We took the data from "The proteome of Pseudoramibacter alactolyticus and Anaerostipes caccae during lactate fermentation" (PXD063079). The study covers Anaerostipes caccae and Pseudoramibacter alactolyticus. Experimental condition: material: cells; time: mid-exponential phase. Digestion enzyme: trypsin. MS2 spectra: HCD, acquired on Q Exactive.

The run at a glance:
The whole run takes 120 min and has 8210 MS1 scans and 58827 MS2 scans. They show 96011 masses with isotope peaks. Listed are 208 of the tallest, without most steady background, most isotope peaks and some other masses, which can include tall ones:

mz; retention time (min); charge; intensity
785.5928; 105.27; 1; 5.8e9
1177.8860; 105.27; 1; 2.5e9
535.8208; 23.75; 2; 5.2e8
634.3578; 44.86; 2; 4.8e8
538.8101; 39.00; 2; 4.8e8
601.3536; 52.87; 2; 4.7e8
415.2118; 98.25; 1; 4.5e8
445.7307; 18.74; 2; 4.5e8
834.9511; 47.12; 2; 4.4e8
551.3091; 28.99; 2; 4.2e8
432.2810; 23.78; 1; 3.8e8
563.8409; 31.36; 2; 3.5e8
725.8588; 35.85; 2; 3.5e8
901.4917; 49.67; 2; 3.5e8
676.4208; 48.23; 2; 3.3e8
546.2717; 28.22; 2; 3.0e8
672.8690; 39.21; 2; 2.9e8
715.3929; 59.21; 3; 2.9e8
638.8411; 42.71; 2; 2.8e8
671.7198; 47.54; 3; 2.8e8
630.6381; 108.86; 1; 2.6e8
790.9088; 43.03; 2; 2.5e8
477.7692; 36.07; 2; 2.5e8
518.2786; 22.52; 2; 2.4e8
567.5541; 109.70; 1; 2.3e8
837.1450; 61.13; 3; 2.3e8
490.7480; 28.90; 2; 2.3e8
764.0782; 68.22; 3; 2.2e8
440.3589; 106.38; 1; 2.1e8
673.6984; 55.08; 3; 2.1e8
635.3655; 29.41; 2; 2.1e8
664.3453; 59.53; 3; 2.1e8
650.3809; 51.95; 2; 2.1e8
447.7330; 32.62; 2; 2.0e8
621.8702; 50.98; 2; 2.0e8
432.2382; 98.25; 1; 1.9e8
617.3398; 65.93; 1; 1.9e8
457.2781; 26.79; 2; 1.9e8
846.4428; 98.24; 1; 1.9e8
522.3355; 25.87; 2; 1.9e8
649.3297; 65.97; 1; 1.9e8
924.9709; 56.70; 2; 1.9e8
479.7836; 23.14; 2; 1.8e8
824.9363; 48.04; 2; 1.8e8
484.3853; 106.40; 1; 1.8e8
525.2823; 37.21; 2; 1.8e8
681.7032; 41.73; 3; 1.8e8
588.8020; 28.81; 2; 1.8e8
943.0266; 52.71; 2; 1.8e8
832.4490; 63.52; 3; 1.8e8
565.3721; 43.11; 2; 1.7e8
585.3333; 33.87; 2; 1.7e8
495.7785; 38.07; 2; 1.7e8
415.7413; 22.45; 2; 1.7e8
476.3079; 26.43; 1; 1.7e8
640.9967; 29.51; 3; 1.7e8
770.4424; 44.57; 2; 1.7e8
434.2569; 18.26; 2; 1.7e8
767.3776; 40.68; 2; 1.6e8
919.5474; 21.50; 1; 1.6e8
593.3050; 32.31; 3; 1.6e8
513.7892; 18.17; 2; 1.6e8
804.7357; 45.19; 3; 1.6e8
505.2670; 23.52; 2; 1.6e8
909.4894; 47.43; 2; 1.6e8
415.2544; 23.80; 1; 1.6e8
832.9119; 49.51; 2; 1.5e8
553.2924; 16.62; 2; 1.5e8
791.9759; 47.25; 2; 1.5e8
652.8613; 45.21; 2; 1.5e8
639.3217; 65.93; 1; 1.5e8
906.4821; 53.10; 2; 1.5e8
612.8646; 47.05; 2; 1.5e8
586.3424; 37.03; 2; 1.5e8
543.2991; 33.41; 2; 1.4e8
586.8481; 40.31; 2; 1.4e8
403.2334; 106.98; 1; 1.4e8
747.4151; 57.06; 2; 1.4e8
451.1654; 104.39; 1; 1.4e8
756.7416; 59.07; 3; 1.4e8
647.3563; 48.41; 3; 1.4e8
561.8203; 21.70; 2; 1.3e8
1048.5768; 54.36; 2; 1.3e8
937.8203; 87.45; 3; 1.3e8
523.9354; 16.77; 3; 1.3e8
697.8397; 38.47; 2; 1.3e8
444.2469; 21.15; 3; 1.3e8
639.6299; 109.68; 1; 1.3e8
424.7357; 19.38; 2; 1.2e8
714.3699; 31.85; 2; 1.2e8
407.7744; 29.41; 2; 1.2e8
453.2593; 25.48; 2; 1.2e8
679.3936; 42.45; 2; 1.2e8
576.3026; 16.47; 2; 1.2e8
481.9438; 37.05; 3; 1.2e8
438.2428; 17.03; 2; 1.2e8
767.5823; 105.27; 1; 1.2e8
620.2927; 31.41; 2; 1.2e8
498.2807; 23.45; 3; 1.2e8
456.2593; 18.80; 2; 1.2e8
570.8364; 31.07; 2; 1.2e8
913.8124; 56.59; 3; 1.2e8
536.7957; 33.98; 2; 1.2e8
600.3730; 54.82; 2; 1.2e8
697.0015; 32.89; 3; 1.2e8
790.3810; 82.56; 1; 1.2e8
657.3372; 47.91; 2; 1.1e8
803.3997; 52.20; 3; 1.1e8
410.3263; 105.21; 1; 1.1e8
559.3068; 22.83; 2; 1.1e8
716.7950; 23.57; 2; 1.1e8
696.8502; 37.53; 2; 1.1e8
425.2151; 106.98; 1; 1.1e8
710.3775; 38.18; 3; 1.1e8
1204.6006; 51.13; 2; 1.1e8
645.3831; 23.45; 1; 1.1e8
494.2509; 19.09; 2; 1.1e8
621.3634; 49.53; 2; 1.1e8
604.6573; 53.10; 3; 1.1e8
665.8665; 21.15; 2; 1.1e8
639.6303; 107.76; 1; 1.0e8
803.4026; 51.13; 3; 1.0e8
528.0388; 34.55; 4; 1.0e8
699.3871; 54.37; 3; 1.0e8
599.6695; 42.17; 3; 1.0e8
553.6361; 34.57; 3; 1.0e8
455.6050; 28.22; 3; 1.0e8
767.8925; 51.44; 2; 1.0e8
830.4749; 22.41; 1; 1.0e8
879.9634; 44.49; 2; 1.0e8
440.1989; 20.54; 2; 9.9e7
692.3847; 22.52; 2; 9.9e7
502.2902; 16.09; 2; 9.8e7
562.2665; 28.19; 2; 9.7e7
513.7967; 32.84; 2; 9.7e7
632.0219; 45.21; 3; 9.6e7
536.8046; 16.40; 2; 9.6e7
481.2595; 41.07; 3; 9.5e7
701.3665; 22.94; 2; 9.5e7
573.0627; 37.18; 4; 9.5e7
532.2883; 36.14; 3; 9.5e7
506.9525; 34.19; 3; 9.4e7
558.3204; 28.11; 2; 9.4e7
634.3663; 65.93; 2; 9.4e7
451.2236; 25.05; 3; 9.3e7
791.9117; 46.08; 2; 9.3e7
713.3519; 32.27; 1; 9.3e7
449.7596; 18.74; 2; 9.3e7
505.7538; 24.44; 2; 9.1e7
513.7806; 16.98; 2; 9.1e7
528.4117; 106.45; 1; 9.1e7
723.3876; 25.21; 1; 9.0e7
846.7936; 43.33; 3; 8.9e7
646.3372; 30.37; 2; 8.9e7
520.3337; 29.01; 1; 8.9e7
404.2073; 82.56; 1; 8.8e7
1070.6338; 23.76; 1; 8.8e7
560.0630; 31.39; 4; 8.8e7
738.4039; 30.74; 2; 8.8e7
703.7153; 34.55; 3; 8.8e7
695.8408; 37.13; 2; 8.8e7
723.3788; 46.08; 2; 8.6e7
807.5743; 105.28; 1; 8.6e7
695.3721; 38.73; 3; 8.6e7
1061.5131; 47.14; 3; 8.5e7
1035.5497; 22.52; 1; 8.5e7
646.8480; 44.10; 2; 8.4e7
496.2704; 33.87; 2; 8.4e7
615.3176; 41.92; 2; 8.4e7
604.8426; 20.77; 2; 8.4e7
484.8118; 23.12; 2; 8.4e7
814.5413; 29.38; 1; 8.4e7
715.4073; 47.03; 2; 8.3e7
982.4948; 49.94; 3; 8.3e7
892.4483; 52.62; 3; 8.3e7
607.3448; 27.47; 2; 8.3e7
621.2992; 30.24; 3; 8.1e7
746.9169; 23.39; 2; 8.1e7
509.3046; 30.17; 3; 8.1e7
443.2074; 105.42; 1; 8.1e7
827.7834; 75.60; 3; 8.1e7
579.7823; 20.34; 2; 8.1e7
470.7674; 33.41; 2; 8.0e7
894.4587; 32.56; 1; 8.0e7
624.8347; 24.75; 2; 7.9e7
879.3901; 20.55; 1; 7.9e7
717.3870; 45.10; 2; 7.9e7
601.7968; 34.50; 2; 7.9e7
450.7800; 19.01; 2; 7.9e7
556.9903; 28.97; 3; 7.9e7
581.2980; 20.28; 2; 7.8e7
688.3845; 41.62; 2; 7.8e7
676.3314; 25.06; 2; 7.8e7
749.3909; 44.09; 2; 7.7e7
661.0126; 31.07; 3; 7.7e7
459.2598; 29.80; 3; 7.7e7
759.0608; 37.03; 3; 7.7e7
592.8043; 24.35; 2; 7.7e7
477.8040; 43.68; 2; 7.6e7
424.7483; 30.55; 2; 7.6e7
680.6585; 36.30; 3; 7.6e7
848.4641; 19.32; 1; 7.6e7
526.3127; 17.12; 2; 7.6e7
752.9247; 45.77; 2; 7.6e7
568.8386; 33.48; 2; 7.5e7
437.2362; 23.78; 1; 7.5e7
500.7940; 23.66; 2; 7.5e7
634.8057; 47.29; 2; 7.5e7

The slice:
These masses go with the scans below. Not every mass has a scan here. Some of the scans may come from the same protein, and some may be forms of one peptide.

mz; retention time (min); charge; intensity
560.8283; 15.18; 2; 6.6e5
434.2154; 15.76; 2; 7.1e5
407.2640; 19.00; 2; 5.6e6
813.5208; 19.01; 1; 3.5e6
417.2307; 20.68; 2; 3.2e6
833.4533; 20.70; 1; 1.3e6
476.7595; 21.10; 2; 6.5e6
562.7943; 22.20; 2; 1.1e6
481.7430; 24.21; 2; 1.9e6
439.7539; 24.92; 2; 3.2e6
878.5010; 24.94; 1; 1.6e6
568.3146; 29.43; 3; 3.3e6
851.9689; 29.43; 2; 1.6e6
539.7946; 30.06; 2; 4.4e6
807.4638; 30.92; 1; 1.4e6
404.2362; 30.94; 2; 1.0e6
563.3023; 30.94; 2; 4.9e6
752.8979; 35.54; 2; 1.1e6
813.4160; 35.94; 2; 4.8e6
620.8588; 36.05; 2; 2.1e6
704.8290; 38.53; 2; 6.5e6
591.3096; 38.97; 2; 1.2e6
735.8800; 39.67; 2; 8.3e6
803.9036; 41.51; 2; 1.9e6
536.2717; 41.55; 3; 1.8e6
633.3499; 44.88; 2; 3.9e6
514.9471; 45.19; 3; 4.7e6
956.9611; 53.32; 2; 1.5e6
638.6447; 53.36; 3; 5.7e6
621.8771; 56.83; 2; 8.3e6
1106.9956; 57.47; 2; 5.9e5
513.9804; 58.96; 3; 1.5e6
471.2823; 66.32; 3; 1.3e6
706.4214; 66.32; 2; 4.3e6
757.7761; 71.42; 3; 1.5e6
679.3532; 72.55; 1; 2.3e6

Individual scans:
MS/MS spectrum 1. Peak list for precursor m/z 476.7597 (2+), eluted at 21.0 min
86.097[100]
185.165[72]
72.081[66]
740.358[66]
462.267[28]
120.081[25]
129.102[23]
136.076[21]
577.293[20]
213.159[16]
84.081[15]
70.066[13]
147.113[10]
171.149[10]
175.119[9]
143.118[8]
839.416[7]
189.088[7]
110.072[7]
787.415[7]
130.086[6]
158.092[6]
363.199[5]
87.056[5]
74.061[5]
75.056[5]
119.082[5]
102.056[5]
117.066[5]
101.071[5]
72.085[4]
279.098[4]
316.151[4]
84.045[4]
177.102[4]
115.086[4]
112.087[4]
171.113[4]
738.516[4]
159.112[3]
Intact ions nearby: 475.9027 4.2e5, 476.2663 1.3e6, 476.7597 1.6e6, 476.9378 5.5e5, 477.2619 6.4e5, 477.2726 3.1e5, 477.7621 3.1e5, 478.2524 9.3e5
Candidate sequences:
1. LVYDVTSR: 99%
Identified fragments:
m/z 72.081: imm V
m/z 74.061: imm T
m/z 86.097: imm L/I
m/z 112.087: imm R-NH3
m/z 136.076: imm Y
m/z 158.092: y1-NH3
m/z 175.119: y1
m/z 185.165: a2
m/z 189.088: internal TS
m/z 213.159: b2
m/z 279.098: internal YD
m/z 316.151: internal DVT
m/z 363.199: y3
m/z 462.267: y4
m/z 577.293: y5
m/z 740.358: y6
m/z 839.416: y7

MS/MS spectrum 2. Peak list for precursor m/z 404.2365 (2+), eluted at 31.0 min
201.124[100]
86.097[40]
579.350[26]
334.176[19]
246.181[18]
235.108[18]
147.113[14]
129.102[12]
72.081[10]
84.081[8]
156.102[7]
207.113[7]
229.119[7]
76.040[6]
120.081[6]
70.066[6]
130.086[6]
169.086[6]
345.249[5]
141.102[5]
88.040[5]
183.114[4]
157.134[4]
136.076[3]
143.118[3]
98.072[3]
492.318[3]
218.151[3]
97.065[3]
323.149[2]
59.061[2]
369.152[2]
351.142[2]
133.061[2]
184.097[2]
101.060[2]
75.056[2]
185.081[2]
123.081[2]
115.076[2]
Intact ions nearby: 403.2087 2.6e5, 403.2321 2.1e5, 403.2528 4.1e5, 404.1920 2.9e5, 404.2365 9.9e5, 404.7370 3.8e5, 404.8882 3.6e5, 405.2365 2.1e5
Candidate sequences:
1. DISFVVK: 90%
Identified fragments:
m/z 72.081: imm V
m/z 84.081: imm K-NH3
m/z 86.097: imm L/I
m/z 88.040: a1
m/z 120.081: imm F
m/z 129.102: y1-H2O
m/z 130.086: y1-NH3
m/z 147.113: y1
m/z 201.124: a2
m/z 207.113: internal SF-CO
m/z 229.119: b2
m/z 235.108: internal SF
m/z 246.181: y2
m/z 334.176: internal SFV
m/z 345.249: y3
m/z 492.318: y4
m/z 579.350: y5

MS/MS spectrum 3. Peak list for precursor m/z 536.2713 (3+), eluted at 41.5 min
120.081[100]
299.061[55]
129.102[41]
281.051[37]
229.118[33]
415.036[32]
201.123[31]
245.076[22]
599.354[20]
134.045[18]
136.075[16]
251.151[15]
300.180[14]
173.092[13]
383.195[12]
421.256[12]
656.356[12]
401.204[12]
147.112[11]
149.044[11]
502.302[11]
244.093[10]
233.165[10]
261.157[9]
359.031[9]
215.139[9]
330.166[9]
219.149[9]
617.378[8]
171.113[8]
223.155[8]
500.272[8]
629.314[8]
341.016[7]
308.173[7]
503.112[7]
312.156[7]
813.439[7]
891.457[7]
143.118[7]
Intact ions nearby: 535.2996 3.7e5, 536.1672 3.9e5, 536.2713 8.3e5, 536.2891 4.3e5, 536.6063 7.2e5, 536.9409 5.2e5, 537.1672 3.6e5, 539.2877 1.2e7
Candidate sequences:
1. VETAVEALKEQFQD: 99%
Identified fragments:
m/z 120.081: imm F
m/z 134.045: y1
m/z 143.118: internal AV-CO
m/z 171.113: internal AV
m/z 173.092: internal TA
m/z 201.123: a2
m/z 229.118: b2
m/z 244.093: y2-H2O
m/z 245.076: y2-NH3
m/z 312.156: b3-H2O
m/z 330.166: b3
m/z 383.195: b4-H2O
m/z 401.204: b4
m/z 500.272: b5
m/z 629.314: b6
m/z 813.439: b8

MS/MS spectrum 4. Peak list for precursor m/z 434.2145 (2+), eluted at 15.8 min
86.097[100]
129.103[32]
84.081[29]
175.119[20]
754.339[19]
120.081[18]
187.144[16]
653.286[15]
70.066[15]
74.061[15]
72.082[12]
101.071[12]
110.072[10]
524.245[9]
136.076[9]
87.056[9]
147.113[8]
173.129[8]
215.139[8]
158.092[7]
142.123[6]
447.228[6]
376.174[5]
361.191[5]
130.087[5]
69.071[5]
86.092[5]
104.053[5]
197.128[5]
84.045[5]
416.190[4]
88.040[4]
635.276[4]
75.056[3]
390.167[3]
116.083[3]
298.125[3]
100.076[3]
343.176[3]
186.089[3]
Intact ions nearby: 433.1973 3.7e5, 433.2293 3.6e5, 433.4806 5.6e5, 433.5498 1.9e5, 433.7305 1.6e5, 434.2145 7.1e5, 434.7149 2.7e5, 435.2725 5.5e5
Candidate sequences:
1. ITEYADR: 85%
Identified fragments:
m/z 74.061: imm T
m/z 84.045: imm E-H2O
m/z 86.097: imm L/I
m/z 88.040: imm D
m/z 136.076: imm Y
m/z 158.092: y1-NH3
m/z 175.119: y1
m/z 187.144: a2
m/z 197.128: b2-H2O
m/z 215.139: b2
m/z 343.176: y3-H2O
m/z 524.245: y4
m/z 635.276: y5-H2O
m/z 653.286: y5
m/z 754.339: y6

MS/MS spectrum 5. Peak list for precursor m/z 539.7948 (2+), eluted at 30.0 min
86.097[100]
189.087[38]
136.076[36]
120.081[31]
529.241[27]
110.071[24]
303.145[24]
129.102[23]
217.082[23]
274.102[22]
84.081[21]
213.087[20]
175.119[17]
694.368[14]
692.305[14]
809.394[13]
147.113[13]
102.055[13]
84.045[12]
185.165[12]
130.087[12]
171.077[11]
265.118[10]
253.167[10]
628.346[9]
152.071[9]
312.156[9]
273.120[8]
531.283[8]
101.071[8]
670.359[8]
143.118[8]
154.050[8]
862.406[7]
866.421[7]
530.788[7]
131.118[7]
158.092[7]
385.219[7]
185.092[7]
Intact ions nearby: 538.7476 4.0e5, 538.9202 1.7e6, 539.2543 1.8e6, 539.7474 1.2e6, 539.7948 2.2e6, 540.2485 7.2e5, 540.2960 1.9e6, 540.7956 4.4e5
Candidate sequences:
1. LRDWVFSR: 99%
Identified fragments:
m/z 86.097: imm L/I
m/z 120.081: imm F
m/z 158.092: y1-NH3
m/z 175.119: y1
m/z 253.167: b2-NH3
m/z 385.219: b3
m/z 530.788: parent-H2O 2+
m/z 531.283: parent-NH3 2+
m/z 694.368: y5
m/z 809.394: y6
Probable second peptide in the scan: SEGLYPEHF, 2+, precursor 539.75. Ions: b2 217.082, b3 274.102, y2 303.145, y4 529.241, y5 692.305, y7 862.406

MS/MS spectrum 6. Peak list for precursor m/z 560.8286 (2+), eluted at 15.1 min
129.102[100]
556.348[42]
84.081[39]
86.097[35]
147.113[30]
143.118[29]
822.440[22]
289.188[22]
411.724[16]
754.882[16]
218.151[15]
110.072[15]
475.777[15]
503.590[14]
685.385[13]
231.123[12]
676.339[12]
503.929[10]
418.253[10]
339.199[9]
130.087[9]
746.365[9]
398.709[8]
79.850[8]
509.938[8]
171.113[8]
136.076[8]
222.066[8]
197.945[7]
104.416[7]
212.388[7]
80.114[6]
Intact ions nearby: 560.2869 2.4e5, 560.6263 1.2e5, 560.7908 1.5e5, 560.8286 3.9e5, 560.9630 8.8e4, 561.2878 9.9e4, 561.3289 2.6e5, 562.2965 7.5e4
Candidate sequences:
1. GLKHEPGIAAK: 99%
Identified fragments:
m/z 84.081: imm K-NH3
m/z 86.097: imm L/I
m/z 110.072: imm H
m/z 129.102: y1-H2O
m/z 130.087: y1-NH3
m/z 143.118: a2
m/z 147.113: y1
m/z 171.113: b2
m/z 218.151: y2
m/z 289.188: y3
m/z 411.724: y8 2+
m/z 418.253: b4-H2O
m/z 475.777: y9 2+
m/z 556.348: y6
m/z 685.385: y7
m/z 822.440: y8

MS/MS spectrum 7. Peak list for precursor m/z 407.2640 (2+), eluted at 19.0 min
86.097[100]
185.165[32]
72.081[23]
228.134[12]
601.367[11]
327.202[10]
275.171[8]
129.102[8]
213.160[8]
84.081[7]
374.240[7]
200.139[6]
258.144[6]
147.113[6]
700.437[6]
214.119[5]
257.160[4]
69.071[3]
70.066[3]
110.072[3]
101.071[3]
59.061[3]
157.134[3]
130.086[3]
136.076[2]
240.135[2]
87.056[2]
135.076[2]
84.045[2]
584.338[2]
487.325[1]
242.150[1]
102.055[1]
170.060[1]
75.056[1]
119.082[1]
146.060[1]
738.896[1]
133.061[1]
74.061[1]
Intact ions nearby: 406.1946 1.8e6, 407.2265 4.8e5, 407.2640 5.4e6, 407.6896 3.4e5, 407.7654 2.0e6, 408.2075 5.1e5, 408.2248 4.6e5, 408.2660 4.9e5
Candidate sequences:
1. IVNIVQK: 99%
Identified fragments:
m/z 72.081: imm V
m/z 84.045: imm Q-NH3
m/z 84.081: imm K-NH3
m/z 86.097: imm L/I
m/z 87.056: imm N
m/z 101.071: imm Q
m/z 129.102: y1-H2O
m/z 130.086: y1-NH3
m/z 147.113: y1
m/z 185.165: a2
m/z 200.139: internal NI-CO
m/z 213.160: b2
m/z 214.119: internal VN
m/z 228.134: internal NI
m/z 257.160: y2-H2O
m/z 258.144: y2-NH3
m/z 275.171: y2
m/z 327.202: b3
m/z 374.240: y3
m/z 487.325: y4
m/z 584.338: y5-NH3
m/z 601.367: y5
m/z 700.437: y6

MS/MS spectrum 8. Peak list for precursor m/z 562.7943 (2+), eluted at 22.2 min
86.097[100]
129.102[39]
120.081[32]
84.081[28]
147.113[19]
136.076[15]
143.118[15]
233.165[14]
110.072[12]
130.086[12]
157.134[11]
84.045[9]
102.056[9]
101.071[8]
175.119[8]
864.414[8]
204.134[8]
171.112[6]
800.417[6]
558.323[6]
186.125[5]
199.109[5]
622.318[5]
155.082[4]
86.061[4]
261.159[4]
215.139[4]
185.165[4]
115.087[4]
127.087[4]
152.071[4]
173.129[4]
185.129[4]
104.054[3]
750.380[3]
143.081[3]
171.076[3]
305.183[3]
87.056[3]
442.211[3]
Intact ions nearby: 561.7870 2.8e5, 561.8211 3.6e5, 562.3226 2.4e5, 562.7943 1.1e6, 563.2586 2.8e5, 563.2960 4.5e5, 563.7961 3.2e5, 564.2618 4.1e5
Candidate sequences:
1. LFNQGM[+15.9949]ITGK: 99%
Identified fragments:
m/z 84.045: imm Q-NH3
m/z 84.081: imm K-NH3
m/z 86.097: imm L/I
m/z 87.056: imm N
m/z 101.071: imm Q
m/z 104.054: imm M
m/z 120.081: imm F
m/z 129.102: y1-H2O
m/z 130.086: y1-NH3
m/z 147.113: y1
m/z 186.125: y2-H2O
m/z 204.134: y2
m/z 215.139: internal IT
m/z 233.165: a2
m/z 261.159: b2
m/z 305.183: y3
m/z 558.323: y6-CH4SO
m/z 622.318: y6
m/z 750.380: y7
m/z 864.414: y8

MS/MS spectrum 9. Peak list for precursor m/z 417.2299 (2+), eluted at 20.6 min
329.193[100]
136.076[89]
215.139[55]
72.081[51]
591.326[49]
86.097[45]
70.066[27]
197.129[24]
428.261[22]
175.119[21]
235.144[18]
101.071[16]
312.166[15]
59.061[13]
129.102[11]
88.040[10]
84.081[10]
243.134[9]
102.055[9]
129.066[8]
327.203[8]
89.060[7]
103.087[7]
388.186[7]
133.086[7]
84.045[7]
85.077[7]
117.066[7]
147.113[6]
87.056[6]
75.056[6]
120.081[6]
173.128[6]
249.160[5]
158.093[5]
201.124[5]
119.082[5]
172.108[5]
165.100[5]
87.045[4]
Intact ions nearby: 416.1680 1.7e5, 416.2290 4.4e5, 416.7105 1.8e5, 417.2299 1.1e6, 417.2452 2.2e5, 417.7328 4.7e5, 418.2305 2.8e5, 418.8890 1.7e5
Candidate sequences:
1. EIYVPGR: 95%
Identified fragments:
m/z 70.066: imm P
m/z 72.081: imm V
m/z 84.045: imm E-H2O
m/z 86.097: imm L/I
m/z 102.055: a1
m/z 136.076: imm Y
m/z 158.093: y1-NH3
m/z 175.119: y1
m/z 197.129: internal VP
m/z 215.139: a2
m/z 243.134: b2
m/z 312.166: y3-NH3
m/z 329.193: y3
m/z 388.186: b3-H2O
m/z 428.261: y4
m/z 591.326: y5

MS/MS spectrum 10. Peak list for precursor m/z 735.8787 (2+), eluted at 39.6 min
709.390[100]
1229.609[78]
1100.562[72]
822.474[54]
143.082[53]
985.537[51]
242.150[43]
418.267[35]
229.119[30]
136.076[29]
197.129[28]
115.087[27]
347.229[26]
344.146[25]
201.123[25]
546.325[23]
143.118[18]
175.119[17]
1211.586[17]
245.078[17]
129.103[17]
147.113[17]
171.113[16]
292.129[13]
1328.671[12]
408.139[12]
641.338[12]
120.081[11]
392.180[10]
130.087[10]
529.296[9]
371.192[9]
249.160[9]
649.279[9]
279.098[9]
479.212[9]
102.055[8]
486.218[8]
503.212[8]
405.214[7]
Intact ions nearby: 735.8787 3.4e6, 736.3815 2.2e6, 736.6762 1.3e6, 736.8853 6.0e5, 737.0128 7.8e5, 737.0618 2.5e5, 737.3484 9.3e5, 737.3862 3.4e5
Candidate sequences:
1. AAVEDYIYQASLK: 99%
Identified fragments:
m/z 102.055: imm E
m/z 115.087: a2
m/z 129.103: y1-H2O
m/z 130.087: y1-NH3
m/z 136.076: imm Y
m/z 143.082: b2
m/z 143.118: internal AV-CO
m/z 147.113: y1
m/z 171.113: internal AV
m/z 201.123: internal SL
m/z 229.119: internal VE
m/z 242.150: b3
m/z 245.078: internal ED
m/z 279.098: internal DY
m/z 292.129: internal YQ
m/z 344.146: internal VED
m/z 347.229: y3
m/z 371.192: b4
m/z 392.180: internal DYI
m/z 405.214: internal IYQ
m/z 408.139: internal EDY
m/z 418.267: y4
m/z 486.218: b5
m/z 529.296: y5-NH3
m/z 546.325: y5
m/z 649.279: b6
m/z 709.390: y6
m/z 822.474: y7
m/z 985.537: y8
m/z 1100.562: y9
m/z 1211.586: y10-H2O
m/z 1229.609: y10
m/z 1328.671: y11

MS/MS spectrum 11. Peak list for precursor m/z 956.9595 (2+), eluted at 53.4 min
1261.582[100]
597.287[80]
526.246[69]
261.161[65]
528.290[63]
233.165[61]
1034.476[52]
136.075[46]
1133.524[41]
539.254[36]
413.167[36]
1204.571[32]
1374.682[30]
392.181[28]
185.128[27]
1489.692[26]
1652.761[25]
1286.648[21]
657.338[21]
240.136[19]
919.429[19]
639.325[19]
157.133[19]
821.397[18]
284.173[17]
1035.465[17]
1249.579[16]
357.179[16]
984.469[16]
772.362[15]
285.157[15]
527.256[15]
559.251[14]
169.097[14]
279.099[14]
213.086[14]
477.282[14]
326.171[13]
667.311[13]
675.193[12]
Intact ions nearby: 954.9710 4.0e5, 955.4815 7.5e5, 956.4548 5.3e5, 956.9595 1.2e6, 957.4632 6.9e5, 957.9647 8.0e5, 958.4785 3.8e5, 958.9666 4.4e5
Candidate sequences:
1. FLYDIGAVDFDEPFHK: 99%
Identified fragments:
m/z 136.075: imm Y
m/z 233.165: a2
m/z 261.161: b2
m/z 279.099: internal YD
m/z 284.173: y2
m/z 357.179: internal DIGA
m/z 392.181: internal LYD
m/z 528.290: y4
m/z 539.254: b4
m/z 639.325: y5-H2O
m/z 657.338: y5
m/z 772.362: y6
m/z 919.429: y7
m/z 1034.476: y8
m/z 1133.524: y9
m/z 1204.571: y10
m/z 1261.582: y11
m/z 1374.682: y12
m/z 1489.692: y13
m/z 1652.761: y14

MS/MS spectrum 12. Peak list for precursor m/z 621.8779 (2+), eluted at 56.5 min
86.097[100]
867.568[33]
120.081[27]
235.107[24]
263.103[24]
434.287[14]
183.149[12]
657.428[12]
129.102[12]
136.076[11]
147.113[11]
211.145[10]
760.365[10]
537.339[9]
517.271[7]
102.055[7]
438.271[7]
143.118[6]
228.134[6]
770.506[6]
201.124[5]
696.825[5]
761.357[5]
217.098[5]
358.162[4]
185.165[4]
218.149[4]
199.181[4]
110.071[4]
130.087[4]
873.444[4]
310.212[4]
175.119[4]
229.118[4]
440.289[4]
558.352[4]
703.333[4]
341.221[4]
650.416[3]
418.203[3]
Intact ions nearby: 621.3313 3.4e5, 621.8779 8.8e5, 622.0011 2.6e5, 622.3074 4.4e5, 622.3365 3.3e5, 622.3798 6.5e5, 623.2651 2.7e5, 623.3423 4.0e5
Candidate sequences:
1. FDIPIVQVIAK: 99%
Identified fragments:
m/z 86.097: imm L/I
m/z 120.081: imm F
m/z 129.102: y1-H2O
m/z 130.087: y1-NH3
m/z 147.113: y1
m/z 183.149: internal IP-CO
m/z 201.124: y2-NH3
m/z 211.145: internal IP
m/z 218.149: y2
m/z 228.134: internal VQ
m/z 229.118: internal DI
m/z 235.107: a2
m/z 263.103: b2
m/z 310.212: internal PIV
m/z 341.221: internal IVQ
m/z 434.287: y8 2+
m/z 438.271: internal PIVQ
m/z 440.289: internal IVQV
m/z 537.339: internal PIVQV
m/z 558.352: y5
m/z 657.428: y6
m/z 770.506: y7
m/z 867.568: y8

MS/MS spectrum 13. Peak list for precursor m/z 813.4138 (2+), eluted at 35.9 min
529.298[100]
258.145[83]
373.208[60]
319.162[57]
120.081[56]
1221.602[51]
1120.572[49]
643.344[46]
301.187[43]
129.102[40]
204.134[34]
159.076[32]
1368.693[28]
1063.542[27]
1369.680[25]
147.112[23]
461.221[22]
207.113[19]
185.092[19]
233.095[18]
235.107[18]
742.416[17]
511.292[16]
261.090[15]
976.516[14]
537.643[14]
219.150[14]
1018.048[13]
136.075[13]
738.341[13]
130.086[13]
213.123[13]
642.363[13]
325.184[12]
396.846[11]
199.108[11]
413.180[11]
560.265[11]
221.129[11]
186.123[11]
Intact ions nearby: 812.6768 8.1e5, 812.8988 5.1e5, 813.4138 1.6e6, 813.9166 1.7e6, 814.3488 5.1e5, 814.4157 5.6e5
Candidate sequences:
1. TGVFTGSYAVNPIN[+0.9840]GK: 99%
Identified fragments:
m/z 120.081: imm F
m/z 129.102: y1-H2O
m/z 130.086: y1-NH3
m/z 136.075: imm Y
m/z 147.112: y1
m/z 159.076: b2
m/z 186.123: y2-H2O
m/z 204.134: y2
m/z 207.113: internal YA-CO
m/z 235.107: internal YA
m/z 258.145: b3
m/z 319.162: y3
m/z 325.184: internal NPI
m/z 529.298: y5
m/z 643.344: y6
m/z 742.416: y7
m/z 976.516: y9
m/z 1063.542: y10
m/z 1120.572: y11
m/z 1221.602: y12
m/z 1368.693: y13

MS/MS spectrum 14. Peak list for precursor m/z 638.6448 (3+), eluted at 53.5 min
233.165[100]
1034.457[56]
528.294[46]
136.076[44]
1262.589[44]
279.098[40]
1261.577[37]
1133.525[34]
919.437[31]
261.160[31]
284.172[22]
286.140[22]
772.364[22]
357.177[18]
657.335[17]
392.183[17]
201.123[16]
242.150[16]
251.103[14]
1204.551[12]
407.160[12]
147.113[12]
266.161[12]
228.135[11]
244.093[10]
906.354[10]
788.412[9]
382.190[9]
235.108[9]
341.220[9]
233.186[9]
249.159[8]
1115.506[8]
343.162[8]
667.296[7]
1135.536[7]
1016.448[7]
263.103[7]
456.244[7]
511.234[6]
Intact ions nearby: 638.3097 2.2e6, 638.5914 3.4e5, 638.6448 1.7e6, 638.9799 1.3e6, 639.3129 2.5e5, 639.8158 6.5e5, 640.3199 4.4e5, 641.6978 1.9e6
Candidate sequences:
1. FLYDIGAVDFDEPFHK picked at isotope +1: 99%
Identified fragments:
m/z 136.076: imm Y
m/z 147.113: y1
m/z 228.135: internal GAV
m/z 233.165: a2
m/z 235.108: internal DF-CO
m/z 242.150: internal IGA
m/z 251.103: internal YD-CO
m/z 261.160: b2
m/z 263.103: internal DF
m/z 266.161: y2-H2O
m/z 279.098: internal YD
m/z 284.172: y2
m/z 286.140: internal DIG
m/z 341.220: internal IGAV
m/z 343.162: internal GAVD
m/z 357.177: internal DIGA
m/z 382.190: internal PFH
m/z 392.183: internal LYD
m/z 528.294: y4
m/z 657.335: y5
m/z 772.364: y6
m/z 919.437: y7
m/z 1016.448: y8-H2O
m/z 1034.457: y8
m/z 1115.506: y9-H2O
m/z 1133.525: y9
m/z 1204.551: y10
m/z 1261.577: y11
m/z 1262.589: y11 M+1

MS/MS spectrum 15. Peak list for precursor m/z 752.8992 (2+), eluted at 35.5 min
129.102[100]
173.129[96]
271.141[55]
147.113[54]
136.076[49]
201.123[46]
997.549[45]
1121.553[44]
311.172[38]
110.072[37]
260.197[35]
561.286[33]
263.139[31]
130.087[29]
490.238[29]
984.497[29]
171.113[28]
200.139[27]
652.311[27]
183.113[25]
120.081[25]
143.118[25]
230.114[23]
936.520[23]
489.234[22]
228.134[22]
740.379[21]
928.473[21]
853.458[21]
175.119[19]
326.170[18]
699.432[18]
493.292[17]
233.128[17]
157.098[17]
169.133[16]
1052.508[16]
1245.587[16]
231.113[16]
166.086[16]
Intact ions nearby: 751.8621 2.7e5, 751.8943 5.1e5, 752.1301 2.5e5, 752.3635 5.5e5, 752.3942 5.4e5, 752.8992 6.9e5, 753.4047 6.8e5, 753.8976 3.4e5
Candidate sequences:
1. GVNIHMIYTSEIK: 99%
Identified fragments:
m/z 110.072: imm H
m/z 129.102: a2
m/z 130.087: y1-NH3
m/z 136.076: imm Y
m/z 147.113: y1
m/z 157.098: b2
m/z 200.139: internal NI-CO
m/z 228.134: internal NI
m/z 260.197: y2
m/z 271.141: b3
m/z 561.286: y9 2+
m/z 652.311: b6
m/z 740.379: y6
m/z 853.458: y7
m/z 928.473: b8
m/z 984.497: y8
m/z 1121.553: y9
m/z 1245.587: b11

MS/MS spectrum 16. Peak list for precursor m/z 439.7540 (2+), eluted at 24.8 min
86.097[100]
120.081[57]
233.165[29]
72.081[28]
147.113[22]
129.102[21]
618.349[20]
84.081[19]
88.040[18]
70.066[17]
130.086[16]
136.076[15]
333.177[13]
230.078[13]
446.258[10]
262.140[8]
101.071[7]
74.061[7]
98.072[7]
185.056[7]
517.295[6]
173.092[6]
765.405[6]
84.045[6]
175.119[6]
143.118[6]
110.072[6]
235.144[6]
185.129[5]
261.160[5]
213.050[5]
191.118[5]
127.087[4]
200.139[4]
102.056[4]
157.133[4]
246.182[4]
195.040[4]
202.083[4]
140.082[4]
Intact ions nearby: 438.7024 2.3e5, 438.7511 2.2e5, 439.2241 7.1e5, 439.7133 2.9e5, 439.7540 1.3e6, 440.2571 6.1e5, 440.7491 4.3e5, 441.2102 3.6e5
Candidate sequences:
1. LFTAIADK: 99%
Identified fragments:
m/z 74.061: imm T
m/z 84.081: imm K-NH3
m/z 86.097: imm L/I
m/z 88.040: imm D
m/z 120.081: imm F
m/z 129.102: y1-H2O
m/z 130.086: y1-NH3
m/z 147.113: y1
m/z 157.133: internal AI-CO
m/z 173.092: internal TA
m/z 185.129: internal AI
m/z 233.165: a2
m/z 261.160: b2
m/z 262.140: y2
m/z 333.177: y3
m/z 446.258: y4
m/z 517.295: y5
m/z 618.349: y6
m/z 765.405: y7

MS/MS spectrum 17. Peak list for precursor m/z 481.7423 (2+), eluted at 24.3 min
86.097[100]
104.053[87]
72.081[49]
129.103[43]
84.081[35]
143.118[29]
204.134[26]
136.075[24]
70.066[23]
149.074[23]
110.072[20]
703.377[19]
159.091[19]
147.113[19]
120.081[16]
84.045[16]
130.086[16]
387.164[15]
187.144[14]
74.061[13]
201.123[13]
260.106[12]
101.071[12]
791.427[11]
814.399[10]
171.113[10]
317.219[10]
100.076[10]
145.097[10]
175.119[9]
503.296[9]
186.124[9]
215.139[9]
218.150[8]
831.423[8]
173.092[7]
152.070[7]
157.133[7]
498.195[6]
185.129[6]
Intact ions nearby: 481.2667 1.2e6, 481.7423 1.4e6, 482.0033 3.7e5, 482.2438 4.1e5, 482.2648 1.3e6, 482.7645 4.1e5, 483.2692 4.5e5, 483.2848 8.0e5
Candidate sequences:
1. MQAEWIGK: 99%
Identified fragments:
m/z 84.045: imm E-H2O
m/z 84.081: imm K-NH3
m/z 86.097: imm L/I
m/z 101.071: imm Q
m/z 104.053: imm M
m/z 129.103: y1-H2O
m/z 130.086: y1-NH3
m/z 143.118: internal IG-CO
m/z 147.113: y1
m/z 159.091: imm W
m/z 171.113: internal IG
m/z 186.124: y2-H2O
m/z 204.134: y2
m/z 260.106: b2
m/z 317.219: y3
m/z 387.164: internal AEW
m/z 503.296: y4
m/z 703.377: y6
m/z 814.399: y7-NH3
m/z 831.423: y7

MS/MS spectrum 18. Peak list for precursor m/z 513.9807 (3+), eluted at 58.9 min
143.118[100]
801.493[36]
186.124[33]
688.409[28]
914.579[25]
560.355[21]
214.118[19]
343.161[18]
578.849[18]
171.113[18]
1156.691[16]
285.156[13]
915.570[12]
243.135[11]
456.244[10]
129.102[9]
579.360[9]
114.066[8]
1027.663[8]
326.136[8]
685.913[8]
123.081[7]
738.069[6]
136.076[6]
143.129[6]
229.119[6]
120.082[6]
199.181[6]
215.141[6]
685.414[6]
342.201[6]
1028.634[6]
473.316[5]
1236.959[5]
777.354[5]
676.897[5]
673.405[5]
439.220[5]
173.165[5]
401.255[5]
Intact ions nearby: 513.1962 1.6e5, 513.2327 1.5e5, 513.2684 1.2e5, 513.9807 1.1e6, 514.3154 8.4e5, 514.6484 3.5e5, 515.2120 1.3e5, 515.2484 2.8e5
Candidate sequences:
1. GINVELILQSIGRK: 99%
Identified fragments:
m/z 129.102: y1-H2O
m/z 143.118: a2
m/z 171.113: b2
m/z 186.124: internal NV-CO
m/z 214.118: internal NV
m/z 229.119: internal VE
m/z 243.135: internal EL
m/z 285.156: b3
m/z 342.201: internal VEL
m/z 343.161: internal NVE
m/z 401.255: y7 2+
m/z 456.244: internal INVE
m/z 473.316: y4
m/z 560.355: y5
m/z 578.849: y10 2+
m/z 676.897: y12-NH3 2+
m/z 685.414: y12 2+
m/z 685.913: y12 2+ M+1
m/z 688.409: y6
m/z 801.493: y7
m/z 914.579: y8
m/z 1027.663: y9
m/z 1156.691: y10

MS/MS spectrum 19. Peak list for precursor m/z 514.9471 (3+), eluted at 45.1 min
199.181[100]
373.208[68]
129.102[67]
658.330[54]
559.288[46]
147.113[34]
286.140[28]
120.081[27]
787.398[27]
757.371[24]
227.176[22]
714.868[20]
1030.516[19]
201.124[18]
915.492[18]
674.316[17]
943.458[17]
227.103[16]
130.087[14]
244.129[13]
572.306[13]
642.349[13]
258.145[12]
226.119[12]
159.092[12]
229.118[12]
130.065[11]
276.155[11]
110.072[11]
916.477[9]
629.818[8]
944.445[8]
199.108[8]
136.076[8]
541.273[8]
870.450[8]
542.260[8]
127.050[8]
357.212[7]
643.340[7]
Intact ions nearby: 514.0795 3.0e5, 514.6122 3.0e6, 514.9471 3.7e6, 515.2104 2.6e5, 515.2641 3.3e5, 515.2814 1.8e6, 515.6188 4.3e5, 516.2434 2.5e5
Candidate sequences:
1. LLGDLDKLDWPEK picked at isotope +1: 99%
Identified fragments:
m/z 129.102: y1-H2O
m/z 130.087: y1-NH3
m/z 147.113: y1
m/z 159.092: imm W
m/z 199.108: internal PE-CO
m/z 199.181: a2
m/z 201.124: internal DL-CO
m/z 227.103: internal PE
m/z 227.176: b2
m/z 229.118: internal DL
m/z 244.129: internal DK
m/z 258.145: y2-H2O
m/z 276.155: y2
m/z 286.140: internal LGD
m/z 357.212: internal LDK
m/z 373.208: y3
m/z 541.273: y4-H2O
m/z 542.260: y4-NH3
m/z 559.288: y4
m/z 572.306: y9 2+
m/z 629.818: y10 2+
m/z 658.330: y11 2+
m/z 674.316: y5
m/z 714.868: y12 2+
m/z 787.398: y6
m/z 915.492: y7
m/z 1030.516: y8

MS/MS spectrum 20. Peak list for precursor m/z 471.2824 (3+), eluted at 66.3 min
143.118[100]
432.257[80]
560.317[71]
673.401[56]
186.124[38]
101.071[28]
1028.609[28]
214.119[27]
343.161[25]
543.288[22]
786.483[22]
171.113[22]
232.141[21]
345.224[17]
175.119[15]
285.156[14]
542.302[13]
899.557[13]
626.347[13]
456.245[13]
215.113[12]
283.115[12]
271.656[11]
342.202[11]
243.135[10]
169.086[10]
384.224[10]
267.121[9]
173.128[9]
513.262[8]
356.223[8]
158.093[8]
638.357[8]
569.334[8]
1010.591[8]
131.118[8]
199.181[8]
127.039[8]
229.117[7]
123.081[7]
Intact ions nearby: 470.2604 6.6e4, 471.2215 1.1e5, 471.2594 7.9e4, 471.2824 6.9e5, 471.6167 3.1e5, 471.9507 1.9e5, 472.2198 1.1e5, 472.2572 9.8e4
Compared with scan 18, this peptide measures about 128.09 Da lighter. Recurring here: that scan's b2 and b3. Shifted by that mass: scan 18's y4 to 345.224 (y3 here), y5 to 432.257 (y4 here), y6 to 560.317 (y5 here), y7 to 673.401 (y6 here), y8 to 786.483 (y7 here).
Candidate sequences:
1. GINVELILQSIGR: 99%
Identified fragments:
m/z 101.071: imm Q
m/z 143.118: a2
m/z 158.093: y1-NH3
m/z 171.113: b2
m/z 175.119: y1
m/z 186.124: internal NV-CO
m/z 214.119: internal NV
m/z 215.113: y2-NH3
m/z 229.117: internal VE
m/z 232.141: y2
m/z 243.135: internal EL
m/z 271.656: y5-H2O 2+
m/z 285.156: b3
m/z 342.202: internal VEL
m/z 343.161: internal NVE
m/z 345.224: y3
m/z 384.224: b4
m/z 432.257: y4
m/z 456.245: internal INVE
m/z 513.262: b5
m/z 542.302: y5-H2O
m/z 543.288: y5-NH3
m/z 560.317: y5
m/z 626.347: b6
m/z 673.401: y6
m/z 786.483: y7
m/z 899.557: y8
m/z 1010.591: y9-H2O
m/z 1028.609: y9

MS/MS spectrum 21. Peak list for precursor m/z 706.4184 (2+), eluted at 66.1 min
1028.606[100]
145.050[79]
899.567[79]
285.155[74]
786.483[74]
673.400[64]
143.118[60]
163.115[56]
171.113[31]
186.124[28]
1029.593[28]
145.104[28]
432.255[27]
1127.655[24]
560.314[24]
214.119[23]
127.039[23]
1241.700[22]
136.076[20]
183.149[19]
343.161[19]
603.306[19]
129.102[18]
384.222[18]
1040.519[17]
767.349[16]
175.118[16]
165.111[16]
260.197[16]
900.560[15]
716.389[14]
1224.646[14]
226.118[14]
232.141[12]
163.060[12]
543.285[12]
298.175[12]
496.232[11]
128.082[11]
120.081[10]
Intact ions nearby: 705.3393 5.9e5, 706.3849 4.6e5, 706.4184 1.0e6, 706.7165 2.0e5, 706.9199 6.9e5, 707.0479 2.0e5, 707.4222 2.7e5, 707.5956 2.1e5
The same neutral mass as scan 20, in a different charge state and at about the same time. Shared peaks include scan 20's y1, y2, y4, y5, y6, y7, y8 and y9.
Candidate sequences:
1. GINVELILQSIGR: 99%
Identified fragments:
m/z 143.118: a2
m/z 171.113: b2
m/z 175.118: y1
m/z 186.124: internal NV-CO
m/z 214.119: internal NV
m/z 232.141: y2
m/z 285.155: b3
m/z 343.161: internal NVE
m/z 384.222: b4
m/z 432.255: y4
m/z 496.232: b5-NH3
m/z 543.285: y5-NH3
m/z 560.314: y5
m/z 673.400: y6
m/z 786.483: y7
m/z 899.567: y8
m/z 1028.606: y9

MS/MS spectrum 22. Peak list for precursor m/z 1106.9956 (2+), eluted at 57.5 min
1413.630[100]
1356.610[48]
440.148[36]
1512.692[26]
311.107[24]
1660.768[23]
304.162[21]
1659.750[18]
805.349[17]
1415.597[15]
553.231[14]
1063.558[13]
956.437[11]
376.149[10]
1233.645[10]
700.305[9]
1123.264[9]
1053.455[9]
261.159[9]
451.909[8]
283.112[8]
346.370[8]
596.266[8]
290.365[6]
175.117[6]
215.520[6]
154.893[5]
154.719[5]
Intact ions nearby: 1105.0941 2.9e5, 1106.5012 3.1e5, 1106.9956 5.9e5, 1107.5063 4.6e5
Candidate sequences:
1. M[+15.9949]YELFVGPPELDAEWDER picked at isotope +1: 90%
Identified fragments:
m/z 175.117: y1
m/z 261.159: internal LF
m/z 283.112: a2
m/z 304.162: y2
m/z 311.107: b2
m/z 376.149: b3-CH4SO
m/z 440.148: b3
m/z 553.231: b4
m/z 700.305: b5
m/z 805.349: y6
m/z 1356.610: y11
m/z 1413.630: y12
m/z 1512.692: y13
m/z 1659.750: y14

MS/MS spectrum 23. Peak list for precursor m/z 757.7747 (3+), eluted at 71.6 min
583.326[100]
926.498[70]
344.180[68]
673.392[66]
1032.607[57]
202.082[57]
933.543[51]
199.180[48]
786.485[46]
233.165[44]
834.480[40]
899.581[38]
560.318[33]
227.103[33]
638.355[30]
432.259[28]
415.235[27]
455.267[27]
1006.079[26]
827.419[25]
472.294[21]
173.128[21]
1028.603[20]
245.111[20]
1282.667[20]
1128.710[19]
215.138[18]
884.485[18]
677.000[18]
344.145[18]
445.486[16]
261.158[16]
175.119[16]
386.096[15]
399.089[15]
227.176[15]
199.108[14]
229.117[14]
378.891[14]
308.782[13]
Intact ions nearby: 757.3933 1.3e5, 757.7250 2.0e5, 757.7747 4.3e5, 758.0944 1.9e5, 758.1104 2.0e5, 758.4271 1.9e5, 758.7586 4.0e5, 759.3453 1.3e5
Relative to scan 20, the neutral mass is about 859.48 Da heavier. Shared peaks include scan 20's y1, y4, y5, y6, y7 and y9.
Candidate sequences:
1. LFTAIADKGINVELILQSIGR: 90%
Identified fragments:
m/z 175.119: y1
m/z 233.165: a2
m/z 261.158: b2
m/z 415.235: b4-H2O
m/z 432.259: y4
m/z 560.318: y5
m/z 673.392: y6
m/z 786.485: y7
m/z 899.581: y8
m/z 1006.079: y19 2+
m/z 1028.603: y9

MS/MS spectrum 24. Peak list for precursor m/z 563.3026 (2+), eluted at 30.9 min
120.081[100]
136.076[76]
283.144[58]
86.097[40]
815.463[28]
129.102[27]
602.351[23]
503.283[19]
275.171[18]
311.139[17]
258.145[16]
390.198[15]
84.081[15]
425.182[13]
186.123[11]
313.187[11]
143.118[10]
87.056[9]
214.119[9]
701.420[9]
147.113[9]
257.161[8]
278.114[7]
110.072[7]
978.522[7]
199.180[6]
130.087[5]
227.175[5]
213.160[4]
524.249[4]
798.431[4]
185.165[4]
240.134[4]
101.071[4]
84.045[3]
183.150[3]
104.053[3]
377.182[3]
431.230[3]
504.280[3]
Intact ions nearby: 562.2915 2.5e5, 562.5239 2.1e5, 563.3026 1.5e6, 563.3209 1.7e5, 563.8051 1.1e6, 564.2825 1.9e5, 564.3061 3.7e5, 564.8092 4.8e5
Candidate sequences:
1. FYNVVLDQK: 99%
Identified fragments:
m/z 84.045: imm Q-NH3
m/z 84.081: imm K-NH3
m/z 86.097: imm L/I
m/z 87.056: imm N
m/z 101.071: imm Q
m/z 120.081: imm F
m/z 129.102: y1-H2O
m/z 130.087: y1-NH3
m/z 136.076: imm Y
m/z 147.113: y1
m/z 185.165: internal VL-CO
m/z 186.123: internal NV-CO
m/z 213.160: internal VL
m/z 214.119: internal NV
m/z 257.161: y2-H2O
m/z 258.145: y2-NH3
m/z 275.171: y2
m/z 278.114: internal YN
m/z 283.144: a2
m/z 311.139: b2
m/z 313.187: internal NVV
m/z 377.182: internal YNV
m/z 390.198: y3
m/z 425.182: b3
m/z 503.283: y4
m/z 524.249: b4
m/z 602.351: y5
m/z 701.420: y6
m/z 798.431: y7-NH3
m/z 815.463: y7
m/z 978.522: y8

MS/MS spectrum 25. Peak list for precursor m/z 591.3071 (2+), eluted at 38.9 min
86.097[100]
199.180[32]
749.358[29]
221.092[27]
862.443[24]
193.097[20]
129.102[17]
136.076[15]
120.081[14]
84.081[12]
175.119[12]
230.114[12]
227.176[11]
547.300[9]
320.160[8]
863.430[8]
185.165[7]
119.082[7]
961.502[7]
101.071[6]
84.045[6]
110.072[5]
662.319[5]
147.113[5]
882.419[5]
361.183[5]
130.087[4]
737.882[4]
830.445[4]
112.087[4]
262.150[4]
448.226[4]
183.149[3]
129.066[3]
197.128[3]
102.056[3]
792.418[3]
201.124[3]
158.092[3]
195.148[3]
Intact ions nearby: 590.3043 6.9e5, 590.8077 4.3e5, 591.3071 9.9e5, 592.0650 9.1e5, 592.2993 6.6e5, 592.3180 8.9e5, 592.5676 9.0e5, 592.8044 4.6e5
Candidate sequences:
1. GYVISDVWSR: 90%
Identified fragments:
m/z 86.097: imm L/I
m/z 112.087: imm R-NH3
m/z 136.076: imm Y
m/z 158.092: y1-NH3
m/z 175.119: y1
m/z 193.097: a2
m/z 201.124: internal IS
m/z 221.092: b2
m/z 262.150: y2
m/z 320.160: b3
m/z 448.226: y3
m/z 547.300: y4
m/z 662.319: y5
m/z 749.358: y6
m/z 862.443: y7
m/z 961.502: y8

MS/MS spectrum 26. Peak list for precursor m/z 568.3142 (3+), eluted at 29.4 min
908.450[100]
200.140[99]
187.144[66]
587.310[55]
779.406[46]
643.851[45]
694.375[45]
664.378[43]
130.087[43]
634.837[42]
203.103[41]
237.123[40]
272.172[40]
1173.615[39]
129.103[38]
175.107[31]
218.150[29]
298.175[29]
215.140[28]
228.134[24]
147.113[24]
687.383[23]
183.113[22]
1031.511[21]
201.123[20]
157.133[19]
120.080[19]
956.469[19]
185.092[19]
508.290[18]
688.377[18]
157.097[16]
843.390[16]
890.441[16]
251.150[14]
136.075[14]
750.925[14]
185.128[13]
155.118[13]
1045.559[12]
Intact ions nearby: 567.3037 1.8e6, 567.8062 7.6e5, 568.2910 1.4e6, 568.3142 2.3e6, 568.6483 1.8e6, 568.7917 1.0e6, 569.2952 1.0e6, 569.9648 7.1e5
Candidate sequences:
1. TTITIGADDAKDAVIAK: 90%
Identified fragments:
m/z 129.103: y1-H2O
m/z 130.087: y1-NH3
m/z 147.113: y1
m/z 175.107: a2
m/z 185.092: b2-H2O
m/z 200.140: y2-H2O
m/z 201.123: y2-NH3
m/z 203.103: b2
m/z 218.150: y2
m/z 298.175: b3-H2O
m/z 587.310: y12 2+
m/z 643.851: y13 2+
m/z 694.375: y14 2+
m/z 750.925: y15 2+
m/z 1045.559: y10
m/z 1173.615: y12

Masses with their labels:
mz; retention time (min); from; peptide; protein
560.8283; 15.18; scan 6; GLKHEPGIAAK; aspartate kinase (B0MCR4)
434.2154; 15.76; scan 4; ITEYADR; leuS
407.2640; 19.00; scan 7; IVNIVQK; leuS
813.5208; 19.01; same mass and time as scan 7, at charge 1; IVNIVQK; leuS
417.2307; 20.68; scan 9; EIYVPGR; leuS
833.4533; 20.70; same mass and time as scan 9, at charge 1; EIYVPGR; leuS
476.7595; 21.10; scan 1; LVYDVTSR; leuS
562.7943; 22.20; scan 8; LFNQGM[+15.9949]ITGK; leuS
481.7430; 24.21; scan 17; MQAEWIGK; leuS
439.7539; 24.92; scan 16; LFTAIADK; aspartate kinase (B0MCR4)
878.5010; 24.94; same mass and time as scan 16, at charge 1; LFTAIADK; aspartate kinase (B0MCR4)
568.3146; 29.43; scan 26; TTITIGADDAKDAVIAK; leuS
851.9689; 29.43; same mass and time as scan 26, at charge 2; TTITIGADDAKDAVIAK; leuS
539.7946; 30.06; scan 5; LRDWVFSR; leuS
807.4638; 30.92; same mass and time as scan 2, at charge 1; DISFVVK; aspartate kinase (B0MCR4)
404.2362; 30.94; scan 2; DISFVVK; aspartate kinase (B0MCR4)
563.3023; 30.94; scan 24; FYNVVLDQK; leuS
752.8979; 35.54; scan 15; GVNIHMIYTSEIK; aspartate kinase (B0MCR4)
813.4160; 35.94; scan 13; TGVFTGSYAVNPIN[+0.9840]GK; leuS
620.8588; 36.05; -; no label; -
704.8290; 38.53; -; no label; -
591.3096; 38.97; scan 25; GYVISDVWSR; leuS
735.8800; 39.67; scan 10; AAVEDYIYQASLK; leuS
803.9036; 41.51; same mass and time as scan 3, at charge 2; VETAVEALKEQFQD; aspartate kinase (B0MCR4)
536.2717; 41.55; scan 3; VETAVEALKEQFQD; aspartate kinase (B0MCR4)
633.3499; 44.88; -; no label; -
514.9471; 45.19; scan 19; LLGDLDKLDWPEK picked at isotope +1; leuS
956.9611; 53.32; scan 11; FLYDIGAVDFDEPFHK; leuS
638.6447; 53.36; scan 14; FLYDIGAVDFDEPFHK picked at isotope +1; leuS
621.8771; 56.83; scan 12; FDIPIVQVIAK; leuS
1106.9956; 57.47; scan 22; M[+15.9949]YELFVGPPELDAEWDER picked at isotope +1; leuS
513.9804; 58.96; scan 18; GINVELILQSIGRK; aspartate kinase (B0MCR4)
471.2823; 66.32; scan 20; GINVELILQSIGR; aspartate kinase (B0MCR4)
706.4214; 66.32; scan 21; GINVELILQSIGR; aspartate kinase (B0MCR4)
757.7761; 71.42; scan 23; LFTAIADKGINVELILQSIGR; aspartate kinase (B0MCR4)
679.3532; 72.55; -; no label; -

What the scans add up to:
- Scans 1, 4, 5, 7, 8, 9, 10, 11, 12, 13, 14, 17, 19, 22, 24, 25 and 26: 16 peptides of Leucine--tRNA ligase (leuS, B0MC69, Anaerostipes caccae). These scans cover residues 57-66, 197-216, 220-227, 279-291, 303-318, 354-364, 419-426, 554-579, 608-625, 637-645, 662-669, 761-777 and 793-806 of its 806 residues.
- Scans 2, 3, 6, 15, 16, 18, 20, 21 and 23: 8 peptides of aspartate kinase (ANACAC_01356, B0MCR4, Anaerostipes caccae). These scans cover residues 22-54, 58-64, 121-133 and 143-156 of its 156 residues.